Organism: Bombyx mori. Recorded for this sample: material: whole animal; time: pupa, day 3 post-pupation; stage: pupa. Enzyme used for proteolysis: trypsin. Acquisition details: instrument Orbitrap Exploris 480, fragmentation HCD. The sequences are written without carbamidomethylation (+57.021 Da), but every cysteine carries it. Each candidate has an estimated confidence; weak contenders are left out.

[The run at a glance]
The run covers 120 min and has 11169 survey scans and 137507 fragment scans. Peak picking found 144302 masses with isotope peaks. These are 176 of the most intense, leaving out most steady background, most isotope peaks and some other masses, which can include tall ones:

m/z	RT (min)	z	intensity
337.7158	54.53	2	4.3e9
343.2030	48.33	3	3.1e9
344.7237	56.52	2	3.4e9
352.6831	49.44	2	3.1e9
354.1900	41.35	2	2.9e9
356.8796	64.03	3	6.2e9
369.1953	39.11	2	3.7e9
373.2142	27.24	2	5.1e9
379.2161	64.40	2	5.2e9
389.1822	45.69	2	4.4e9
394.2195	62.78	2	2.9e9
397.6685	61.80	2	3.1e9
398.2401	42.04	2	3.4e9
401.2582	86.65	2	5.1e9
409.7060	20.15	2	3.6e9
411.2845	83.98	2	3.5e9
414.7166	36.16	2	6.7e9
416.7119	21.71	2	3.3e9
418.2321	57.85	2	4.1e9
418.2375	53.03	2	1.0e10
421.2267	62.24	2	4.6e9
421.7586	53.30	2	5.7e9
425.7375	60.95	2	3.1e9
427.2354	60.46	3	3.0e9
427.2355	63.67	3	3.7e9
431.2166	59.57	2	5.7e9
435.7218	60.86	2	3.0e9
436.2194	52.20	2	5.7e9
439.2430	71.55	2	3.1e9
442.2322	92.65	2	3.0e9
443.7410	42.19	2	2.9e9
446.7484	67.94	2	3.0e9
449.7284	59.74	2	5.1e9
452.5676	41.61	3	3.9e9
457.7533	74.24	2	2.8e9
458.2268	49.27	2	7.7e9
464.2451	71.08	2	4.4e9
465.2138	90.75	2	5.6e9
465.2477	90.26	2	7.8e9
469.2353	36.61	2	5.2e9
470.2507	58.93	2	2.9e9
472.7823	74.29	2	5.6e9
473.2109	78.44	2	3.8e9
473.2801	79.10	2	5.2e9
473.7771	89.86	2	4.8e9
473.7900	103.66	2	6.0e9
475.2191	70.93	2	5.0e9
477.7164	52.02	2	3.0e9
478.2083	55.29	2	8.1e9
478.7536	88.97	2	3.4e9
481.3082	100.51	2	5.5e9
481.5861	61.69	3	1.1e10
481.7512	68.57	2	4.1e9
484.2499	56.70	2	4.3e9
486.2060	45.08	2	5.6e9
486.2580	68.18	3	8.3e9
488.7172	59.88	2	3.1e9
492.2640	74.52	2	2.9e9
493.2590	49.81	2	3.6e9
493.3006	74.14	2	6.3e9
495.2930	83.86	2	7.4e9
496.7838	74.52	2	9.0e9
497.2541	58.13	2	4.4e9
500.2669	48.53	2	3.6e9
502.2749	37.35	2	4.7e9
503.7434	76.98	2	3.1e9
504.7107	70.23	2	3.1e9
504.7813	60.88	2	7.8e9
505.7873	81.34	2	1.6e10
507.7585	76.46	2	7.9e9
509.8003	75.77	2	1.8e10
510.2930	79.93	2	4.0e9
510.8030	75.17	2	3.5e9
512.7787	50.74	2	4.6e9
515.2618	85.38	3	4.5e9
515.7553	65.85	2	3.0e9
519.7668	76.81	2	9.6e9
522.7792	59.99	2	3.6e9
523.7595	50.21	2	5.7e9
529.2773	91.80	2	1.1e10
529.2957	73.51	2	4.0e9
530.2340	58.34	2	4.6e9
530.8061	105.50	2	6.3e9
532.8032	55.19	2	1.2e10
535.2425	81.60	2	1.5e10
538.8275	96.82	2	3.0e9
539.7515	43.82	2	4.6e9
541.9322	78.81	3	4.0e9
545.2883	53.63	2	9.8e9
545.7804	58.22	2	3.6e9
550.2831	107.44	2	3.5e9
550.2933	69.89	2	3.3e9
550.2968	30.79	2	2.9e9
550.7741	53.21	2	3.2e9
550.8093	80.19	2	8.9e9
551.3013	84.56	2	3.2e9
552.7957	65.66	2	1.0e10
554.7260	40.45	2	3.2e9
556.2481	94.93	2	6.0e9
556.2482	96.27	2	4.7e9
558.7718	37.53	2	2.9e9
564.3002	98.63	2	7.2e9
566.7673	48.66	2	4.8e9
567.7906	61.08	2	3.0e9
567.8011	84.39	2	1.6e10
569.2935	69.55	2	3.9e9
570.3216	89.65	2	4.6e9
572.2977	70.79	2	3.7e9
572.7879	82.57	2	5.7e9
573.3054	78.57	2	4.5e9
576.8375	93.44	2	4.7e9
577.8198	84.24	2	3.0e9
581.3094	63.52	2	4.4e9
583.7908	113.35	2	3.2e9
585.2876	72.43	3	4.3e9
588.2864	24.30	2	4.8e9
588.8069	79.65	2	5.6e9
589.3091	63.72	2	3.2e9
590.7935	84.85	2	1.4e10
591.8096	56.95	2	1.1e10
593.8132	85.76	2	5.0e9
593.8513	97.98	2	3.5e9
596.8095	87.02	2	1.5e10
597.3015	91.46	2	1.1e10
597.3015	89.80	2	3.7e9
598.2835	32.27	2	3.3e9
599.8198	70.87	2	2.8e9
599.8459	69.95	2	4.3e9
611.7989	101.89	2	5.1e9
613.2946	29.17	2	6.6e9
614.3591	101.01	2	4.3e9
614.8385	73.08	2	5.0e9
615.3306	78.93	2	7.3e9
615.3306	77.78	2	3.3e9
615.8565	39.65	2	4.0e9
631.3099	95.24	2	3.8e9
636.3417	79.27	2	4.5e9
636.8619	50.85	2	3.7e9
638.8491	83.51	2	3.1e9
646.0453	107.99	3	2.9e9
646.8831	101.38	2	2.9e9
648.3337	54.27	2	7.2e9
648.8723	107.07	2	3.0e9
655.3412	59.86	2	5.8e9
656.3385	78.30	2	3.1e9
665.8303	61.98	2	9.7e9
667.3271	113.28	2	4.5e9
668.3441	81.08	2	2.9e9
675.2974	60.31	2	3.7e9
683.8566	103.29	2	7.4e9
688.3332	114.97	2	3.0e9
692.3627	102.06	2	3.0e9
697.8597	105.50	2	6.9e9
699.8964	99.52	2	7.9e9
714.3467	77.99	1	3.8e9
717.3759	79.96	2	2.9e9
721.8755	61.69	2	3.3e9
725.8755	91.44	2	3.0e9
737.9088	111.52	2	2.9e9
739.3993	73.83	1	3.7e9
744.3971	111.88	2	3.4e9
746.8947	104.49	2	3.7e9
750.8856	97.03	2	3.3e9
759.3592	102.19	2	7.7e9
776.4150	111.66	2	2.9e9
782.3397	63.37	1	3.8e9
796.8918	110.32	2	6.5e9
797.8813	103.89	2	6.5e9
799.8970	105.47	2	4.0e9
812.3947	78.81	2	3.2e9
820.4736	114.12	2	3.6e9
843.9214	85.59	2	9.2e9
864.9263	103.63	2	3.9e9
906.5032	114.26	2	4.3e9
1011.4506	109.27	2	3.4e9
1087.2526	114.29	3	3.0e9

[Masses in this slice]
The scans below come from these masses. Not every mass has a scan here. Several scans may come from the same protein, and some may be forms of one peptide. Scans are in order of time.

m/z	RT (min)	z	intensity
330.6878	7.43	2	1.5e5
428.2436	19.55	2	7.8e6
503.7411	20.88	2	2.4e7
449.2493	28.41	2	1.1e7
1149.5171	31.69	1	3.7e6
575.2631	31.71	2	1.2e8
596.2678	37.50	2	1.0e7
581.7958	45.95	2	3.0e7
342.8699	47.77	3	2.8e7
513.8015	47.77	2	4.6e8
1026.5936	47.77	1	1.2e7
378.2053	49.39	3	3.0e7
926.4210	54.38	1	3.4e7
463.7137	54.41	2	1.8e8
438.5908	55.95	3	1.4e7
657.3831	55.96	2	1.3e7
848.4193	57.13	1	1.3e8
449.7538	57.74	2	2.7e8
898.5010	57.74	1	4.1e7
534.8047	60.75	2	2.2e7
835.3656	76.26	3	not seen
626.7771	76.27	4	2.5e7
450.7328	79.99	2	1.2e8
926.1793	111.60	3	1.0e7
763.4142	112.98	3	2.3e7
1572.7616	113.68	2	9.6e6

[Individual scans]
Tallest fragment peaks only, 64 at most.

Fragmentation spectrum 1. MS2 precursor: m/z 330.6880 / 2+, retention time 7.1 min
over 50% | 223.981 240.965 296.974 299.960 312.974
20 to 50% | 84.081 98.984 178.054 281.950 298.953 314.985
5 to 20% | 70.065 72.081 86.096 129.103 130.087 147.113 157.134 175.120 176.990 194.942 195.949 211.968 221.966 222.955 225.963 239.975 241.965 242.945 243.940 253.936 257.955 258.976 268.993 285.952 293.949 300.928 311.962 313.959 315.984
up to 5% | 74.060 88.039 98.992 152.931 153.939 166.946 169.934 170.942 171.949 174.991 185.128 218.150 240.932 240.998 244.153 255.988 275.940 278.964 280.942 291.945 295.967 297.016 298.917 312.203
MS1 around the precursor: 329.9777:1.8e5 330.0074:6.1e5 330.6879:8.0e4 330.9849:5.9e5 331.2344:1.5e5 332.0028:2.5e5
Top hit: unidentified

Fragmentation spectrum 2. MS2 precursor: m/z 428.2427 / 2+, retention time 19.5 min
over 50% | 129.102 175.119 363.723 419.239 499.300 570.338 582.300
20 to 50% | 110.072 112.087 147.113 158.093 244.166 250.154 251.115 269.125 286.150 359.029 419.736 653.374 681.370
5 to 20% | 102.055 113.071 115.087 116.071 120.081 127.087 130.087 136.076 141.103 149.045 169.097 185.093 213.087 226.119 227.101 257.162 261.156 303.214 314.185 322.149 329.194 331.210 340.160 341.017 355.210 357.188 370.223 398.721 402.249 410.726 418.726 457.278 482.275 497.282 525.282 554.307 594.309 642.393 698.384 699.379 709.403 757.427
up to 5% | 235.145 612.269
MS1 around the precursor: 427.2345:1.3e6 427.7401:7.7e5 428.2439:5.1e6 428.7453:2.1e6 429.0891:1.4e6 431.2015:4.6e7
Top hit: ERAPAGVR
Confidence: 0.99
Other candidates: -
From: Phenoloxidase-activating factor 2 (SPH1, Q8I9N4)
Interpreted peaks: 102.055 = a1+ | 112.087 = imm. R-NH3 | 141.103 = internal AP-CO | 158.093 = y1-NH3+ | 169.097 = internal AP | 175.119 = y1+ | 226.119 = internal PAG | 250.154 = y5++ | 257.162 = y2-NH3+ | 269.125 = b2-NH3+ | 286.150 = b2+ | 314.185 = y3-NH3+ | 329.194 = a3+ | 331.210 = y3+ | 340.160 = b3-NH3+ | 355.210 = y7-NH3++ | 357.188 = b3+ | 363.723 = y7++ | 402.249 = y4+ | 419.239 = prec-H2O++ | 419.736 = prec-NH3++ | 482.275 = y5-NH3+ | 497.282 = a5+ | 499.300 = y5+ | 525.282 = b5+ | 554.307 = a6+ | 570.338 = y6+ | 582.300 = b6+ | 653.374 = a7+ | 681.370 = b7+

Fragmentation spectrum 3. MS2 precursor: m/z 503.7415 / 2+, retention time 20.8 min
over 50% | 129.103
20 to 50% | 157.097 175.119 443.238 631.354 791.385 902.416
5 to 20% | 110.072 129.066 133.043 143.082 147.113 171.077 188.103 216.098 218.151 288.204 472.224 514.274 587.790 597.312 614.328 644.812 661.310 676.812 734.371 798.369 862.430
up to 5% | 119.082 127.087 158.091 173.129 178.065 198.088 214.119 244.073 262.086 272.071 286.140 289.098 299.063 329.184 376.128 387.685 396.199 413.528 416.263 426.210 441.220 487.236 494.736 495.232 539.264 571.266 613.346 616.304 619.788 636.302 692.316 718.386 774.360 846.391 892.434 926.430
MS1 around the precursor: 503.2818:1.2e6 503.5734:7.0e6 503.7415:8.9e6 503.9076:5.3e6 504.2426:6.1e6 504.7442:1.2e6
Top hit: NTCQSQLR
Confidence: 0.99
Other candidates: -
From: Phenoloxidase-activating factor 2 (SPH1, Q8I9N4)
Interpreted peaks: 133.043 = imm. C(cam) | 158.091 = y1-NH3+ | 175.119 = y1+ | 188.103 = a2+ | 198.088 = b2-H2O+ | 216.098 = b2+ | 288.204 = y2+ | 329.184 = internal SQL | 376.128 = b3+ | 387.685 = y6-NH3++ | 396.199 = y6++ | 416.263 = y3+ | 494.736 = prec-H2O++ | 495.232 = prec-NH3++ | 613.346 = y5-H2O+ | 614.328 = y5-NH3+ | 631.354 = y5+ | 774.360 = y6-NH3+ | 791.385 = y6+ | 892.434 = y7+
Probable co-eluting peptide: GVGGPSQQHM(+15.99)APGNR (3+), giving 157.097 = b2+ | 214.119 = b3+ | 443.238 = y4+ | 514.274 = y5+ | 661.310 = y6+ | 798.369 = y7+ | 926.430 = y8+

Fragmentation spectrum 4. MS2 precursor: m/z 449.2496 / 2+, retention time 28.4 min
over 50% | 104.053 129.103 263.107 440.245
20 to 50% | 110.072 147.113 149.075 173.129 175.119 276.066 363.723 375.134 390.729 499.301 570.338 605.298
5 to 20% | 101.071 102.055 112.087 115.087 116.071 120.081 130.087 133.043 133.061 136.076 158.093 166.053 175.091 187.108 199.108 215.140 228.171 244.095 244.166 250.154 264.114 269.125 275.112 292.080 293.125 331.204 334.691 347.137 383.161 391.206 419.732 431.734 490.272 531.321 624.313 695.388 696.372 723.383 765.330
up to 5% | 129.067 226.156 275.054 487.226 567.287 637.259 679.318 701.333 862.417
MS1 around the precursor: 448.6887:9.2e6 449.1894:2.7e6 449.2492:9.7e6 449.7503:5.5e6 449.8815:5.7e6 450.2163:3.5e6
Top hit: (+42.01)-ERAPAGVR
Confidence: 0.45
Other candidates: something else, probability 0.55
From: Phenoloxidase-activating factor 2 (SPH1, Q8I9N4), if the peptide is right
Interpreted peaks: 102.055 = imm. E | 112.087 = imm. R-NH3 | 158.093 = y1-NH3+ | 175.119 = y1+ | 250.154 = y5++ | 363.723 = y7++ | 440.245 = prec-H2O++ | 499.301 = y5+ | 567.287 = b5+ | 570.338 = y6+ | 624.313 = b6+ | 695.388 = a7+ | 723.383 = b7+

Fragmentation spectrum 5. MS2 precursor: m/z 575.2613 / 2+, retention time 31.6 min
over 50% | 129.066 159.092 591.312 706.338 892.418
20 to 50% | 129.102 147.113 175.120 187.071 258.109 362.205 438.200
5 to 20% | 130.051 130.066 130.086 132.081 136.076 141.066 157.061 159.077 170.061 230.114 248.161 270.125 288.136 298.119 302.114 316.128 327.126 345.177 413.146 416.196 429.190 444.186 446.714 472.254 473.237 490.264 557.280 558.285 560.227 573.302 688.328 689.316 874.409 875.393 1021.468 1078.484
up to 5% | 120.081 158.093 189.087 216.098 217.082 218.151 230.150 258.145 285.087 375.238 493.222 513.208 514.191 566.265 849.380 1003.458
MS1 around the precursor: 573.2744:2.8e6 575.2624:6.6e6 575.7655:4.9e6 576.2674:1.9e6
Top hit: AGEWDTQNTK
Confidence: 0.99
Other candidates: -
From: Phenoloxidase-activating factor 2 (SPH1, Q8I9N4)
Interpreted peaks: 129.066 = b2+ | 129.102 = y1-H2O+ | 130.086 = y1-NH3+ | 147.113 = y1+ | 159.077 = internal GE-CO | 159.092 = imm. W | 187.071 = internal GE | 189.087 = internal DT-CO | 216.098 = internal NT | 217.082 = internal DT | 230.114 = a3+ | 230.150 = y2-H2O+ | 248.161 = y2+ | 258.109 = b3+ | 288.136 = internal EW-CO | 298.119 = internal EW-H2O | 302.114 = internal WD | 316.128 = internal EW | 345.177 = y3-NH3+ | 362.205 = y3+ | 416.196 = a4+ | 438.200 = y7-NH3++ | 444.186 = b4+ | 446.714 = y7++ | 472.254 = y4-H2O+ | 473.237 = y4-NH3+ | 490.264 = y4+ | 566.265 = prec-H2O++ | 573.302 = y5-H2O+ | 591.312 = y5+ | 688.328 = y6-H2O+ | 689.316 = y6-NH3+ | 706.338 = y6+ | 874.409 = y7-H2O+ | 875.393 = y7-NH3+ | 892.418 = y7+ | 1003.458 = y8-H2O+ | 1021.468 = y8+ | 1078.484 = y9+

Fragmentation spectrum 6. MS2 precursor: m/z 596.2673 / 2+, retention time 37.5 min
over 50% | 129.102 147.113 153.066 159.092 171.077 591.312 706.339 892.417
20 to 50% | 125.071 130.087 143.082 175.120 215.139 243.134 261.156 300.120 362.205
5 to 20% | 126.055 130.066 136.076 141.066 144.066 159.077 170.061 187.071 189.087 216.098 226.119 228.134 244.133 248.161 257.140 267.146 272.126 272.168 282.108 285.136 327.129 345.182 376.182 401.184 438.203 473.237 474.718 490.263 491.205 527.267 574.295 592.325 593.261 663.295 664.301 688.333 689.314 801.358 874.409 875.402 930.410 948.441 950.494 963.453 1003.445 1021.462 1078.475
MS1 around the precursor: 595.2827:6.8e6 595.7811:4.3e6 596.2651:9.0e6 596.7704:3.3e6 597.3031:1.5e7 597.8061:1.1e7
Against scan 5, the neutral mass is about 42.01 Da heavier. Shared peaks include scan 5's y2+, y3+, y4+, y5+, y6+, y7+, y8+ and y9+. Moved by the same mass: that scan's b2+ to 171.077, b3+ to 300.120.
Top hit: (+42.01)-AGEWDTQNTK
Confidence: 0.90
Other candidates: -
From: Phenoloxidase-activating factor 2 (SPH1, Q8I9N4)
Interpreted peaks: 129.102 = y1-H2O+ | 130.087 = y1-NH3+ | 143.082 = a2+ | 147.113 = y1+ | 153.066 = b2-H2O+ | 159.077 = internal GE-CO | 159.092 = imm. W | 171.077 = b2+ | 187.071 = internal GE | 216.098 = internal NT | 248.161 = y2+ | 272.126 = a3+ | 282.108 = b3-H2O+ | 300.120 = b3+ | 345.182 = y3-NH3+ | 362.205 = y3+ | 438.203 = y7-NH3++ | 473.237 = y4-NH3+ | 490.263 = y4+ | 591.312 = y5+ | 688.333 = y6-H2O+ | 689.314 = y6-NH3+ | 706.339 = y6+ | 874.409 = y7-H2O+ | 892.417 = y7+ | 1003.445 = y8-H2O+ | 1021.462 = y8+ | 1078.475 = y9+

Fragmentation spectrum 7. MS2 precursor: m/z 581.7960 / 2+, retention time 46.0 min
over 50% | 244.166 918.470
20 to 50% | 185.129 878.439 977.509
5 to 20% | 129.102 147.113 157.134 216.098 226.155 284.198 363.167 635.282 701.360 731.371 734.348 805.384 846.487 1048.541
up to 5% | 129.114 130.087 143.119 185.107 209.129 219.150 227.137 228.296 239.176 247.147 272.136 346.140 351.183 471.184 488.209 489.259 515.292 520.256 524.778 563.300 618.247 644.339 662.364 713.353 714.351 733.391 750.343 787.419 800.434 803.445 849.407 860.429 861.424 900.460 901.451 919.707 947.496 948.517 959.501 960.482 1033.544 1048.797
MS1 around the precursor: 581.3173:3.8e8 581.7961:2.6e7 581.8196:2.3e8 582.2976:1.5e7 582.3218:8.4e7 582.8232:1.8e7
Top hit: unknown
A peptide near this m/z would explain some peaks: IAVFSERDPK (2+), giving 147.113 = y1+ | 185.129 = b2+ | 244.166 = y2+ | 284.198 = b3+ | 515.292 = y4+ | 644.339 = y5+ | 731.371 = y6+ | 803.445 = b7+ | 878.439 = y7+ | 918.470 = b8+ | 977.509 = y8+ | 1048.541 = y9+

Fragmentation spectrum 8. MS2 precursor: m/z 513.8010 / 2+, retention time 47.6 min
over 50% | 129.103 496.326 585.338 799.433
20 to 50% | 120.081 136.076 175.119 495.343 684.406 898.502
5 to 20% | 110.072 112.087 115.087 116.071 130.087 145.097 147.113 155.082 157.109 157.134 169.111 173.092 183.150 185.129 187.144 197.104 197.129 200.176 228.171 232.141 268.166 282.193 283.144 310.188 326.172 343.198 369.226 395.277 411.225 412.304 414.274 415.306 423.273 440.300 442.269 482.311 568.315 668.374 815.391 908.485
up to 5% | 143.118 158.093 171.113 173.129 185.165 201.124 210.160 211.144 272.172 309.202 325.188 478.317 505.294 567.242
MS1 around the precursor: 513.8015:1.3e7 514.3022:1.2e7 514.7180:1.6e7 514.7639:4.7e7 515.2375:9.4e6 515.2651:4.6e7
Top hit: KVDVPVVDR
Confidence: 0.99
Other candidates: -
From: Phenoloxidase-activating factor 2 (SPH1, Q8I9N4)
Interpreted peaks: 112.087 = imm. R-NH3 | 157.109 = y1-H2O+ | 158.093 = y1-NH3+ | 175.119 = y1+ | 200.176 = a2+ | 210.160 = b2-H2O+ | 211.144 = b2-NH3+ | 228.171 = b2+ | 325.188 = b3-H2O+ | 326.172 = b3-NH3+ | 343.198 = b3+ | 411.225 = internal VDVP | 414.274 = a4+ | 442.269 = b4+ | 505.294 = prec-NH3++ | 568.315 = y5-NH3+ | 585.338 = y5+ | 684.406 = y6+ | 799.433 = y7+ | 898.502 = y8+

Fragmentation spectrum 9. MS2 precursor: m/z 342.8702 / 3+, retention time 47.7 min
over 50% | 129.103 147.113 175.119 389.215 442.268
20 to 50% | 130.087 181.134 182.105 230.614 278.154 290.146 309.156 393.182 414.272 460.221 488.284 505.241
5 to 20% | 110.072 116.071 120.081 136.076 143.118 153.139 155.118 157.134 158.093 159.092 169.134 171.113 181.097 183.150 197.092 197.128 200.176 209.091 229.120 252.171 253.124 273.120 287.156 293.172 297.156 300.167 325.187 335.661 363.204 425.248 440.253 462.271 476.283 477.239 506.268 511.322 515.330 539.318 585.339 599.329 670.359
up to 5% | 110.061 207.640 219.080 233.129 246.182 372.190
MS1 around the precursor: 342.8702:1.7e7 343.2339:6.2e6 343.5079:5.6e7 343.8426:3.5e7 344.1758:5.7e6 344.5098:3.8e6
Same neutral mass as scan 8, at another charge and at about the same time. Recurring here: that scan's b4+, y1+ and y5+.
Top hit: KVDVPVVDR
Confidence: 0.99
Other candidates: -
From: Phenoloxidase-activating factor 2 (SPH1, Q8I9N4)
Interpreted peaks: 158.093 = y1-NH3+ | 175.119 = y1+ | 200.176 = a2+ | 273.120 = y2-NH3+ | 290.146 = y2+ | 293.172 = y5++ | 325.187 = b3-H2O+ | 372.190 = y3-NH3+ | 389.215 = y3+ | 414.272 = a4+ | 442.268 = b4+ | 488.284 = y4+ | 511.322 = a5+ | 539.318 = b5+ | 585.339 = y5+

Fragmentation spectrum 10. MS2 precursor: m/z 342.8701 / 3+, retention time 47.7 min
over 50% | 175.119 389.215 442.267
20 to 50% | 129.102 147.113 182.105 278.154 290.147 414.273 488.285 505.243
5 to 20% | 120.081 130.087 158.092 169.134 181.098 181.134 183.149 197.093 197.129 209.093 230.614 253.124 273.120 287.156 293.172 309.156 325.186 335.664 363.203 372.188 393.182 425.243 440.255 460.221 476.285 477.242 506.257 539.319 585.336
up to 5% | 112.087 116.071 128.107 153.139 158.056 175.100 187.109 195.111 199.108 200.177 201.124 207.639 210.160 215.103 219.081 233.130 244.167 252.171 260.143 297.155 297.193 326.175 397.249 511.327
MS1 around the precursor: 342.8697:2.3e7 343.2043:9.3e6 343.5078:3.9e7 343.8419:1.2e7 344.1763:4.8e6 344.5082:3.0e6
Same precursor as scan 9 and at about the same time. Shared peaks include that scan's b4+, b5+, y1+, y2+, y3+, y4+, y5+ and y5++.
Top hit: KVDVPVVDR
Confidence: 0.99
Other candidates: -
From: Phenoloxidase-activating factor 2 (SPH1, Q8I9N4)
Interpreted peaks: 112.087 = imm. R-NH3 | 158.092 = y1-NH3+ | 169.134 = internal VP-CO | 175.119 = y1+ | 187.109 = internal VD-CO | 195.111 = y3++ | 197.129 = internal VP | 200.177 = a2+ | 210.160 = b2-H2O+ | 215.103 = internal VD | 273.120 = y2-NH3+ | 290.147 = y2+ | 293.172 = y5++ | 325.186 = b3-H2O+ | 326.175 = b3-NH3+ | 372.188 = y3-NH3+ | 389.215 = y3+ | 414.273 = a4+ | 425.243 = b4-NH3+ | 442.267 = b4+ | 488.285 = y4+ | 511.327 = a5+ | 539.319 = b5+ | 585.336 = y5+

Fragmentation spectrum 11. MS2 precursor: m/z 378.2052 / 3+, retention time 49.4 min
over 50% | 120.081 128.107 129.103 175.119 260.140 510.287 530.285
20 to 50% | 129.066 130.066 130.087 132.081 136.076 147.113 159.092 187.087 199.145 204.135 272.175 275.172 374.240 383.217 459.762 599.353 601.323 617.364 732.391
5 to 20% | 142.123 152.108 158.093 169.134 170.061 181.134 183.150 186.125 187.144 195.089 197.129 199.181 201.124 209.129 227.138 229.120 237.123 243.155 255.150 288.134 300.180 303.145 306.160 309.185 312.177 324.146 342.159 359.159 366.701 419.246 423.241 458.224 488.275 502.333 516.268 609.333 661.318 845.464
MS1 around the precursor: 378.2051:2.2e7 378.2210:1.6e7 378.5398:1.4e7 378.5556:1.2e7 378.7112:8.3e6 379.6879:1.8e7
Top hit: TWIDDKVAGK
Confidence: 0.99
Other candidates: -
From: Phenoloxidase-activating factor 2 (SPH1, Q8I9N4)
Interpreted peaks: 129.103 = y1-H2O+ | 130.087 = y1-NH3+ | 147.113 = y1+ | 159.092 = imm. W | 186.125 = y2-H2O+ | 204.135 = y2+ | 243.155 = y5-NH3++ | 260.140 = a2+ | 275.172 = y3+ | 288.134 = b2+ | 300.180 = y6-H2O++ | 309.185 = y6++ | 359.159 = internal DDK | 366.701 = y7++ | 374.240 = y4+ | 423.241 = y8++ | 458.224 = internal DDKV | 502.333 = y5+ | 599.353 = y6-H2O+ | 617.364 = y6+ | 732.391 = y7+

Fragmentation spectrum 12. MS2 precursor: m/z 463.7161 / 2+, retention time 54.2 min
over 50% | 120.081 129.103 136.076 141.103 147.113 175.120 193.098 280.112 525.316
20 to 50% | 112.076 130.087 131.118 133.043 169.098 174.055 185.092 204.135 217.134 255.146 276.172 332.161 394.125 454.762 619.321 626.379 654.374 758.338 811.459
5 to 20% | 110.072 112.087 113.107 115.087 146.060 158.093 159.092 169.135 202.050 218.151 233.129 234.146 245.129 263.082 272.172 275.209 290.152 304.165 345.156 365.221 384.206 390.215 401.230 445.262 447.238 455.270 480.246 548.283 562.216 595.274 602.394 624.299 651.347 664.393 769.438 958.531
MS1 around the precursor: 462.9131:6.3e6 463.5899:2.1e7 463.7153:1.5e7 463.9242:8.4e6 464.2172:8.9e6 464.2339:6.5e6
Top hit: CFATGWGK
Confidence: 0.99
Other candidates: -
From: Phenoloxidase-activating factor 2 (SPH1, Q8I9N4)
Interpreted peaks: 120.081 = imm. F | 129.103 = y1-H2O+ | 130.087 = y1-NH3+ | 133.043 = a1+ | 147.113 = y1+ | 159.092 = imm. W | 204.135 = y2+ | 280.112 = a2+ | 345.156 = internal TGW | 390.215 = y3+ | 447.238 = y4+ | 548.283 = y5+ | 619.321 = y6+

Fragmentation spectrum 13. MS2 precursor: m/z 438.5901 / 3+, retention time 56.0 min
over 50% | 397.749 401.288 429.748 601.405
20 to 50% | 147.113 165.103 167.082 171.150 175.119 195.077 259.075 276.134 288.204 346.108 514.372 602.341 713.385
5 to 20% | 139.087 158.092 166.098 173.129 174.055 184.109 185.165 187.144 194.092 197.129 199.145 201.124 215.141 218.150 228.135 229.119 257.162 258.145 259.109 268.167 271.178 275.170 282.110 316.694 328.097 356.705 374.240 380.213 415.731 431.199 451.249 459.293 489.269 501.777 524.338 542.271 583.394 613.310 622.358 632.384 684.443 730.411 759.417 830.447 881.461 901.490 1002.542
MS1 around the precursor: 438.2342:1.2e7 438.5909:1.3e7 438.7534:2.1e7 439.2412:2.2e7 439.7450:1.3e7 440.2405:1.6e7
Top hit: VVLTAAHYVAAAK
Confidence: 0.99
Other candidates: -
From: Phenoloxidase-activating factor 2 (SPH1, Q8I9N4)
Interpreted peaks: 147.113 = y1+ | 171.150 = a2+ | 199.145 = b2+ | 201.124 = y2-NH3+ | 218.150 = y2+ | 271.178 = y3-H2O+ | 380.213 = y7++ | 415.731 = y8++ | 451.249 = y9++ | 459.293 = y5+ | 501.777 = y10++ | 622.358 = y6+ | 759.417 = y7+ | 830.447 = y8+ | 901.490 = y9+ | 1002.542 = y10+

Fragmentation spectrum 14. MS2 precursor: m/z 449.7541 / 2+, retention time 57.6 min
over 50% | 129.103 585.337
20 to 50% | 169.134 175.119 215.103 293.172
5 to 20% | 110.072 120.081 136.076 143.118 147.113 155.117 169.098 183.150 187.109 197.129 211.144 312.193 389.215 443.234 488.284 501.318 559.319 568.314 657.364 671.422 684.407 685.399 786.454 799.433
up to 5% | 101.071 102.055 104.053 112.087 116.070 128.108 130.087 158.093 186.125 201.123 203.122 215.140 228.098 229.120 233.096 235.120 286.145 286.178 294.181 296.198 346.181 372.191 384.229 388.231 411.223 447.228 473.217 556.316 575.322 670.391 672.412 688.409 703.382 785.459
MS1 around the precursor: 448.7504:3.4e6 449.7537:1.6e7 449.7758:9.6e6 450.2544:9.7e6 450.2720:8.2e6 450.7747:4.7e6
Against scan 8, the neutral mass is about 128.09 Da lighter. The peaks in common include scan 8's y1+, y5+, y6+ and y7+. Shifted by that mass: that scan's b3+ to 215.103 (b2+ here).
Top hit: VDVPVVDR
Confidence: 0.95
Other candidates: -
From: Phenoloxidase-activating factor 2 (SPH1, Q8I9N4)
Interpreted peaks: 112.087 = imm. R-NH3 | 158.093 = y1-NH3+ | 169.134 = internal VP-CO | 175.119 = y1+ | 187.109 = a2+ | 197.129 = internal VP | 215.103 = b2+ | 286.178 = a3+ | 293.172 = y5++ | 296.198 = internal VPV | 372.191 = y3-NH3+ | 389.215 = y3+ | 411.223 = b4+ | 488.284 = y4+ | 568.314 = y5-NH3+ | 585.337 = y5+ | 684.407 = y6+ | 799.433 = y7+

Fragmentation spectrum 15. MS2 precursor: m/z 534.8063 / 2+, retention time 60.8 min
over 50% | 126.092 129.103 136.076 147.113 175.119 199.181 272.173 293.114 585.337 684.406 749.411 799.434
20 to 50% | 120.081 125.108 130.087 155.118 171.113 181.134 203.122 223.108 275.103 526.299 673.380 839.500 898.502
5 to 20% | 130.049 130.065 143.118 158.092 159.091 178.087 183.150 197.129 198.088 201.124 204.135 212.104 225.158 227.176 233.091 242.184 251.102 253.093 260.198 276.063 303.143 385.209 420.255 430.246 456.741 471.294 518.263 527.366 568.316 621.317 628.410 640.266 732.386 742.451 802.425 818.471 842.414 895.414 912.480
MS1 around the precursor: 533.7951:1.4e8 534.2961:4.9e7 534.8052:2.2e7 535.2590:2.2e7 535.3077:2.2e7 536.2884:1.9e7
Compared with scan 8, this peptide measures about 42.01 Da heavier. Shared peaks include that scan's y1+, y5+, y6+, y7+ and y8+. Moved by the same mass: scan 8's b3+ to 385.209.
Top hit: (+42.01)-KVDVPVVDR
Confidence: 0.90
Other candidates: -
From: Phenoloxidase-activating factor 2 (SPH1, Q8I9N4)
Interpreted peaks: 143.118 = a1+ | 158.092 = y1-NH3+ | 171.113 = b1+ | 175.119 = y1+ | 242.184 = a2+ | 385.209 = b3+ | 526.299 = prec-NH3++ | 568.316 = y5-NH3+ | 585.337 = y5+ | 684.406 = y6+ | 799.434 = y7+ | 898.502 = y8+

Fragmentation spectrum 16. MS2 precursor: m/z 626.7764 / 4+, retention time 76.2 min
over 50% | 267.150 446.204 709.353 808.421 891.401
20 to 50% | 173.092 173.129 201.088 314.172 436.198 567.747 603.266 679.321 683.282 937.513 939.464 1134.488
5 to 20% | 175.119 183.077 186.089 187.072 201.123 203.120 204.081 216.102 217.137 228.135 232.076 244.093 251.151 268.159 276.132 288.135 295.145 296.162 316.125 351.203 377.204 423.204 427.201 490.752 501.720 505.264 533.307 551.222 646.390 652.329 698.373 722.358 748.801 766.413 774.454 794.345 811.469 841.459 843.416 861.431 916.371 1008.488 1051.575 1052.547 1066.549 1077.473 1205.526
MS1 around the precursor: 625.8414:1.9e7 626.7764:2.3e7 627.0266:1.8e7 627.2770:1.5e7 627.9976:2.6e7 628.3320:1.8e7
Top hit: FFQLHSTFMCAGGEPDKDTCR
Confidence: 0.99
Other candidates: -
From: Phenoloxidase-activating factor 2 (SPH1, Q8I9N4)
Interpreted peaks: 175.119 = y1+ | 186.089 = internal AGG | 187.072 = internal GE | 204.081 = internal CA-CO | 232.076 = internal CA | 244.093 = internal GGE | 251.151 = internal LH | 267.150 = a2+ | 276.132 = internal FQ | 295.145 = b2+ | 423.204 = b3+ | 436.198 = y3+ | 446.204 = y7++ | 501.720 = y8-H2O++ | 551.222 = y4+ | 567.747 = y10++ | 603.266 = y11++ | 679.321 = y5+ | 683.282 = y12++ | 748.801 = y13++ | 794.345 = y6+ | 843.416 = b7-H2O+ | 861.431 = b7+ | 891.401 = y7+ | 916.371 = y16++ | 1008.488 = b8+ | 1077.473 = y9+ | 1134.488 = y10+ | 1205.526 = y11+
Probable co-eluting peptide: EAIMVGFGATEK (2+), giving 201.088 = b2+ | 314.172 = b3+ | 377.204 = y3+ | 505.264 = y5+ | 652.329 = y6+ | 709.353 = y7+ | 808.421 = y8+ | 939.464 = y9+ | 1052.547 = y10+

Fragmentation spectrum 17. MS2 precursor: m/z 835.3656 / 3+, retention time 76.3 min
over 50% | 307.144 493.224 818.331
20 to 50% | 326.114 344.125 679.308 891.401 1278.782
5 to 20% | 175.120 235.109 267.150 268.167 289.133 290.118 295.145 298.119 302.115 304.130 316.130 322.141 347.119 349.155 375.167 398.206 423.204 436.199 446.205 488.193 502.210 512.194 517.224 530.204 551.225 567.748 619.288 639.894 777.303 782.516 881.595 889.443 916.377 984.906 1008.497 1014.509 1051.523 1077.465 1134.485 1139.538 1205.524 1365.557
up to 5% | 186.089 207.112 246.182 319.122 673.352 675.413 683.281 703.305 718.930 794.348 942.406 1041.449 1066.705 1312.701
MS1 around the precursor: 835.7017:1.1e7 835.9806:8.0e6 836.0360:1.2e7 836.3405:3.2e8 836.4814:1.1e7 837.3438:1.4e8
The same neutral mass as scan 16, at another charge and at about the same time. Recurring here: scan 16's y7+, y7++, y9+, y10+, y10++, y11+, y12++ and y16++.
Top hit: FFQLHSTFMCAGGEPDKDTCR
Confidence: 0.99
Other candidates: -
From: Phenoloxidase-activating factor 2 (SPH1, Q8I9N4)
Interpreted peaks: 175.120 = y1+ | 186.089 = internal AGG | 267.150 = a2+ | 295.145 = b2+ | 423.204 = b3+ | 436.199 = y3+ | 446.205 = y7++ | 502.210 = y8-NH3++ | 551.225 = y4+ | 567.748 = y10++ | 673.352 = b5+ | 683.281 = y12++ | 794.348 = y6+ | 891.401 = y7+ | 916.377 = y16++ | 984.906 = y17++ | 1008.497 = b8+ | 1041.449 = y18++ | 1077.465 = y9+ | 1134.485 = y10+ | 1139.538 = b9+ | 1205.524 = y11+ | 1365.557 = y12+

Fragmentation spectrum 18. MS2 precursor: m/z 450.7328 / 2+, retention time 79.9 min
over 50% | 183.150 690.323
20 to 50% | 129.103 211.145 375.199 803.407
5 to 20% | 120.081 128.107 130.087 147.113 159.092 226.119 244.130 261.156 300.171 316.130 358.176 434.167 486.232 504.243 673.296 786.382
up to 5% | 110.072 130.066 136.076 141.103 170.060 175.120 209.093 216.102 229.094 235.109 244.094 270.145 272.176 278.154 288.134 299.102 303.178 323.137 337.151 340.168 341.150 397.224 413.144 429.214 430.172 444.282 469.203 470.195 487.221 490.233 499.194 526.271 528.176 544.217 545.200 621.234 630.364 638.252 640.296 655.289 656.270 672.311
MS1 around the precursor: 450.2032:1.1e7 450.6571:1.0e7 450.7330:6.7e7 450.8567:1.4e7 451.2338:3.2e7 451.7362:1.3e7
Top hit: not identified

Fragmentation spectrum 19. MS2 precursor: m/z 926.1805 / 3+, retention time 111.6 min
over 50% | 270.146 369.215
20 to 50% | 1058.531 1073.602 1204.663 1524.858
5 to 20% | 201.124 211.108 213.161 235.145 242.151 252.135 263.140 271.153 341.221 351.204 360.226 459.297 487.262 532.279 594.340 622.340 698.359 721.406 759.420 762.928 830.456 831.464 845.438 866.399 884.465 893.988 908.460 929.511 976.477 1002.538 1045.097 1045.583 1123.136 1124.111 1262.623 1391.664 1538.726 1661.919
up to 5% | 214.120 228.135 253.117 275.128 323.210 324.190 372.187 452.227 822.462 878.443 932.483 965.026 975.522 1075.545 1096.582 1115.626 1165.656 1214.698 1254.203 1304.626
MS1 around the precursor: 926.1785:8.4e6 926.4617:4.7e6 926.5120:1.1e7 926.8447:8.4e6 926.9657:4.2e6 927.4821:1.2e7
Relative to scan 13, the neutral mass is about 1462.77 Da heavier. The peaks in common include that scan's y5+, y7+ and y8+. Moved by the same mass: scan 13's b2+ to 1661.919 (b16+ here).
Top hit: (+42.01)-LNVYVGGGSLIHPNVVLTAAHYVAAAK
Confidence: 0.75
Other candidates: something else, probability 0.25
From: Phenoloxidase-activating factor 2 (SPH1, Q8I9N4), if the peptide is right
Interpreted peaks: 201.124 = y2-NH3+ | 213.161 = internal VL | 214.120 = internal NV | 235.145 = internal VY-CO | 242.151 = a2+ | 252.135 = b2-H2O+ | 253.117 = b2-NH3+ | 263.140 = internal VY | 270.146 = b2+ | 341.221 = a3+ | 351.204 = b3-H2O+ | 360.226 = y4+ | 369.215 = b3+ | 459.297 = y5+ | 532.279 = b4+ | 759.420 = y7+ | 762.928 = y15++ | 822.462 = b16-H2O++ | 830.456 = y8+ | 831.464 = b16++ | 884.465 = y9-NH3+ | 929.511 = b18-H2O++ | 965.026 = b19-H2O++ | 1002.538 = b10+ | 1045.097 = y21++ | 1073.602 = y22++ | 1115.626 = b11+ | 1123.136 = y23++ | 1204.663 = y24++ | 1214.698 = y12+ | 1254.203 = y25++ | 1524.858 = y15+ | 1661.919 = b16+

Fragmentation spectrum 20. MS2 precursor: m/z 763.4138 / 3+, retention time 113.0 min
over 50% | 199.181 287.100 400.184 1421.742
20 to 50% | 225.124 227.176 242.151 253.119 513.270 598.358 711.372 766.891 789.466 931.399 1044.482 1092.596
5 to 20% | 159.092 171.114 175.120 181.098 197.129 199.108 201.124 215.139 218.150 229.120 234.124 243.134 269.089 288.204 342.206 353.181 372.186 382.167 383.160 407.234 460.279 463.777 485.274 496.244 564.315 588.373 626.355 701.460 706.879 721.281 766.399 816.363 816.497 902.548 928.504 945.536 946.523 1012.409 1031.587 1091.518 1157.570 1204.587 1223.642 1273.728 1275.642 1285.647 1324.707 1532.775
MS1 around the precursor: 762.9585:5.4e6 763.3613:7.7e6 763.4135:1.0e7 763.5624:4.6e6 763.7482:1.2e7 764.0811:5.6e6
Top hit: no confident match

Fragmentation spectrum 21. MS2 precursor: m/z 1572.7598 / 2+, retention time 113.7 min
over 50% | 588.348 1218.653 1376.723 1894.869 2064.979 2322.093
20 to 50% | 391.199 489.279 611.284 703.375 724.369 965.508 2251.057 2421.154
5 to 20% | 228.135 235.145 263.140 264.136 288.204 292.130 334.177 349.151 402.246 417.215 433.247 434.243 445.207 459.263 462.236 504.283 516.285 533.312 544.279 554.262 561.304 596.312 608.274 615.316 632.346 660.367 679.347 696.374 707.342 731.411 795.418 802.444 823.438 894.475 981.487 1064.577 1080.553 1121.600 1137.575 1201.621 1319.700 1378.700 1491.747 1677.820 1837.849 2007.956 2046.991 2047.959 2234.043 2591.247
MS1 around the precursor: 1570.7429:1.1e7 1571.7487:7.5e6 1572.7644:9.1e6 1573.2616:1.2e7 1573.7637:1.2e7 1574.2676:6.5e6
Top hit: YVQYGIVAWGIGCGEDGTPGVYVDVSNLR
Confidence: 0.99
Other candidates: -
From: Phenoloxidase-activating factor 2 (SPH1, Q8I9N4)
Interpreted peaks: 228.135 = internal VQ | 235.145 = a2+ | 263.140 = b2+ | 264.136 = internal QY-CO | 288.204 = y2+ | 292.130 = internal QY | 334.177 = internal YGI | 349.151 = internal QYG | 391.199 = b3+ | 402.246 = y3+ | 417.215 = internal PGVY | 433.247 = internal YGIV | 462.236 = internal QYGI | 489.279 = y4+ | 516.285 = internal PGVYV | 554.262 = b4+ | 588.348 = y5+ | 611.284 = b5+ | 696.374 = a6+ | 703.375 = y6+ | 707.342 = b6-NH3+ | 724.369 = b6+ | 802.444 = y7+ | 823.438 = b7+ | 894.475 = b8+ | 965.508 = y8+ | 1064.577 = y9+ | 1080.553 = b9+ | 1121.600 = y10+ | 1137.575 = b10+ | 1201.621 = y11-NH3+ | 1218.653 = y11+ | 1319.700 = y12+ | 1376.723 = y13+ | 1491.747 = y14+ | 1677.820 = y16+ | 1837.849 = y17+ | 1894.869 = y18+ | 2007.956 = y19+ | 2047.959 = y20-NH3+ | 2064.979 = y20+ | 2234.043 = y21-NH3+ | 2251.057 = y21+ | 2322.093 = y22+ | 2421.154 = y23+ | 2591.247 = y25+

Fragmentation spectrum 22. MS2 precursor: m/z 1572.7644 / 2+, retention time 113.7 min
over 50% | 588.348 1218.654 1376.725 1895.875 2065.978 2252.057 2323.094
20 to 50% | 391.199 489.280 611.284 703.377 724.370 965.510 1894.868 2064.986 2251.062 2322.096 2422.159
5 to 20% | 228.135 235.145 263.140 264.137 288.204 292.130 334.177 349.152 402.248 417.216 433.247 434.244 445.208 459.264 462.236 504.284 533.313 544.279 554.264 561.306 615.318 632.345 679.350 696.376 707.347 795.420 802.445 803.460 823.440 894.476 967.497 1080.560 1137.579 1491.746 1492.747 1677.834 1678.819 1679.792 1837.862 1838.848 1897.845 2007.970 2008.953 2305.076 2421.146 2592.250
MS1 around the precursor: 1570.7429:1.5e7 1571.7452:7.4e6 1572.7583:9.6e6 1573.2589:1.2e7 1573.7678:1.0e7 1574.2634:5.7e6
Same precursor as scan 21 and at about the same time. Shared peaks include that scan's y14+, y17+, y18+, y19+, y20+, y21+, y22+ and y23+.
Top hit: YVQYGIVAWGIGCGEDGTPGVYVDVSNLR
Confidence: 0.99
Other candidates: -
From: Phenoloxidase-activating factor 2 (SPH1, Q8I9N4)
Interpreted peaks: 228.135 = internal VQ | 235.145 = a2+ | 263.140 = b2+ | 264.137 = internal QY-CO | 288.204 = y2+ | 292.130 = internal QY | 334.177 = internal YGI | 349.152 = internal QYG | 391.199 = b3+ | 402.248 = y3+ | 417.216 = internal PGVY | 433.247 = internal YGIV | 462.236 = internal QYGI | 489.280 = y4+ | 554.264 = b4+ | 588.348 = y5+ | 611.284 = b5+ | 696.376 = a6+ | 703.377 = y6+ | 707.347 = b6-NH3+ | 724.370 = b6+ | 802.445 = y7+ | 823.440 = b7+ | 894.476 = b8+ | 965.510 = y8+ | 1080.560 = b9+ | 1137.579 = b10+ | 1218.654 = y11+ | 1376.725 = y13+ | 1491.746 = y14+ | 1492.747 = y14+ 13C | 1837.862 = y17+ | 1894.868 = y18+ | 1895.875 = y18+ 13C | 2007.970 = y19+ | 2064.986 = y20+ | 2065.978 = y20+ 13C | 2251.062 = y21+ | 2305.076 = y22-NH3+ | 2322.096 = y22+ | 2421.146 = y23+

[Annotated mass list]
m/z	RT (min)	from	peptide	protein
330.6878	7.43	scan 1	unlabelled	-
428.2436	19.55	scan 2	ERAPAGVR	SPH1
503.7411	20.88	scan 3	NTCQSQLR	SPH1
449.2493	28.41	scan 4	(+42.01)-ERAPAGVR (only a guess)	SPH1, if the peptide is right
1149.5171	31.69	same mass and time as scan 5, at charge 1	AGEWDTQNTK	SPH1
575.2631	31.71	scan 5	AGEWDTQNTK	SPH1
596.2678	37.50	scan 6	(+42.01)-AGEWDTQNTK	SPH1
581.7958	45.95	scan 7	unlabelled	-
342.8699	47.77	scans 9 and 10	KVDVPVVDR	SPH1
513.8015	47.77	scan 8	KVDVPVVDR	SPH1
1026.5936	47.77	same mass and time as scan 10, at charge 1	KVDVPVVDR	SPH1
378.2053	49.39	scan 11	TWIDDKVAGK	SPH1
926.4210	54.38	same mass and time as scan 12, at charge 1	CFATGWGK	SPH1
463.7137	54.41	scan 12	CFATGWGK	SPH1
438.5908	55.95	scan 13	VVLTAAHYVAAAK	SPH1
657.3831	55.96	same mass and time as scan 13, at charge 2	VVLTAAHYVAAAK	SPH1
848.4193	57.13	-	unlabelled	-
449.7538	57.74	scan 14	VDVPVVDR	SPH1
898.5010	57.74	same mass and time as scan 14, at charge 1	VDVPVVDR	SPH1
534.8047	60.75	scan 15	(+42.01)-KVDVPVVDR	SPH1
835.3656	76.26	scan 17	FFQLHSTFMCAGGEPDKDTCR	SPH1
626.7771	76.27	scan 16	FFQLHSTFMCAGGEPDKDTCR	SPH1
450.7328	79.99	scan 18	unlabelled	-
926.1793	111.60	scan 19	(+42.01)-LNVYVGGGSLIHPNVVLTAAHYVAAAK (uncertain)	SPH1, if the peptide is right
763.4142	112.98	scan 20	unlabelled	-
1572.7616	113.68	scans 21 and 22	YVQYGIVAWGIGCGEDGTPGVYVDVSNLR	SPH1

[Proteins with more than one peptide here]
- Scans 2, 3, 5, 6, 8, 9, 10, 11, 12, 13, 14, 15, 16, 17, 21 and 22: 10 peptides of Phenoloxidase-activating factor 2 (SPH1, Q8I9N4). These scans cover residues 202-214, 220-229, 282-297, 312-328, 335-355 and 373-411 of its 420 residues. Scans 4 and 19 may belong here too.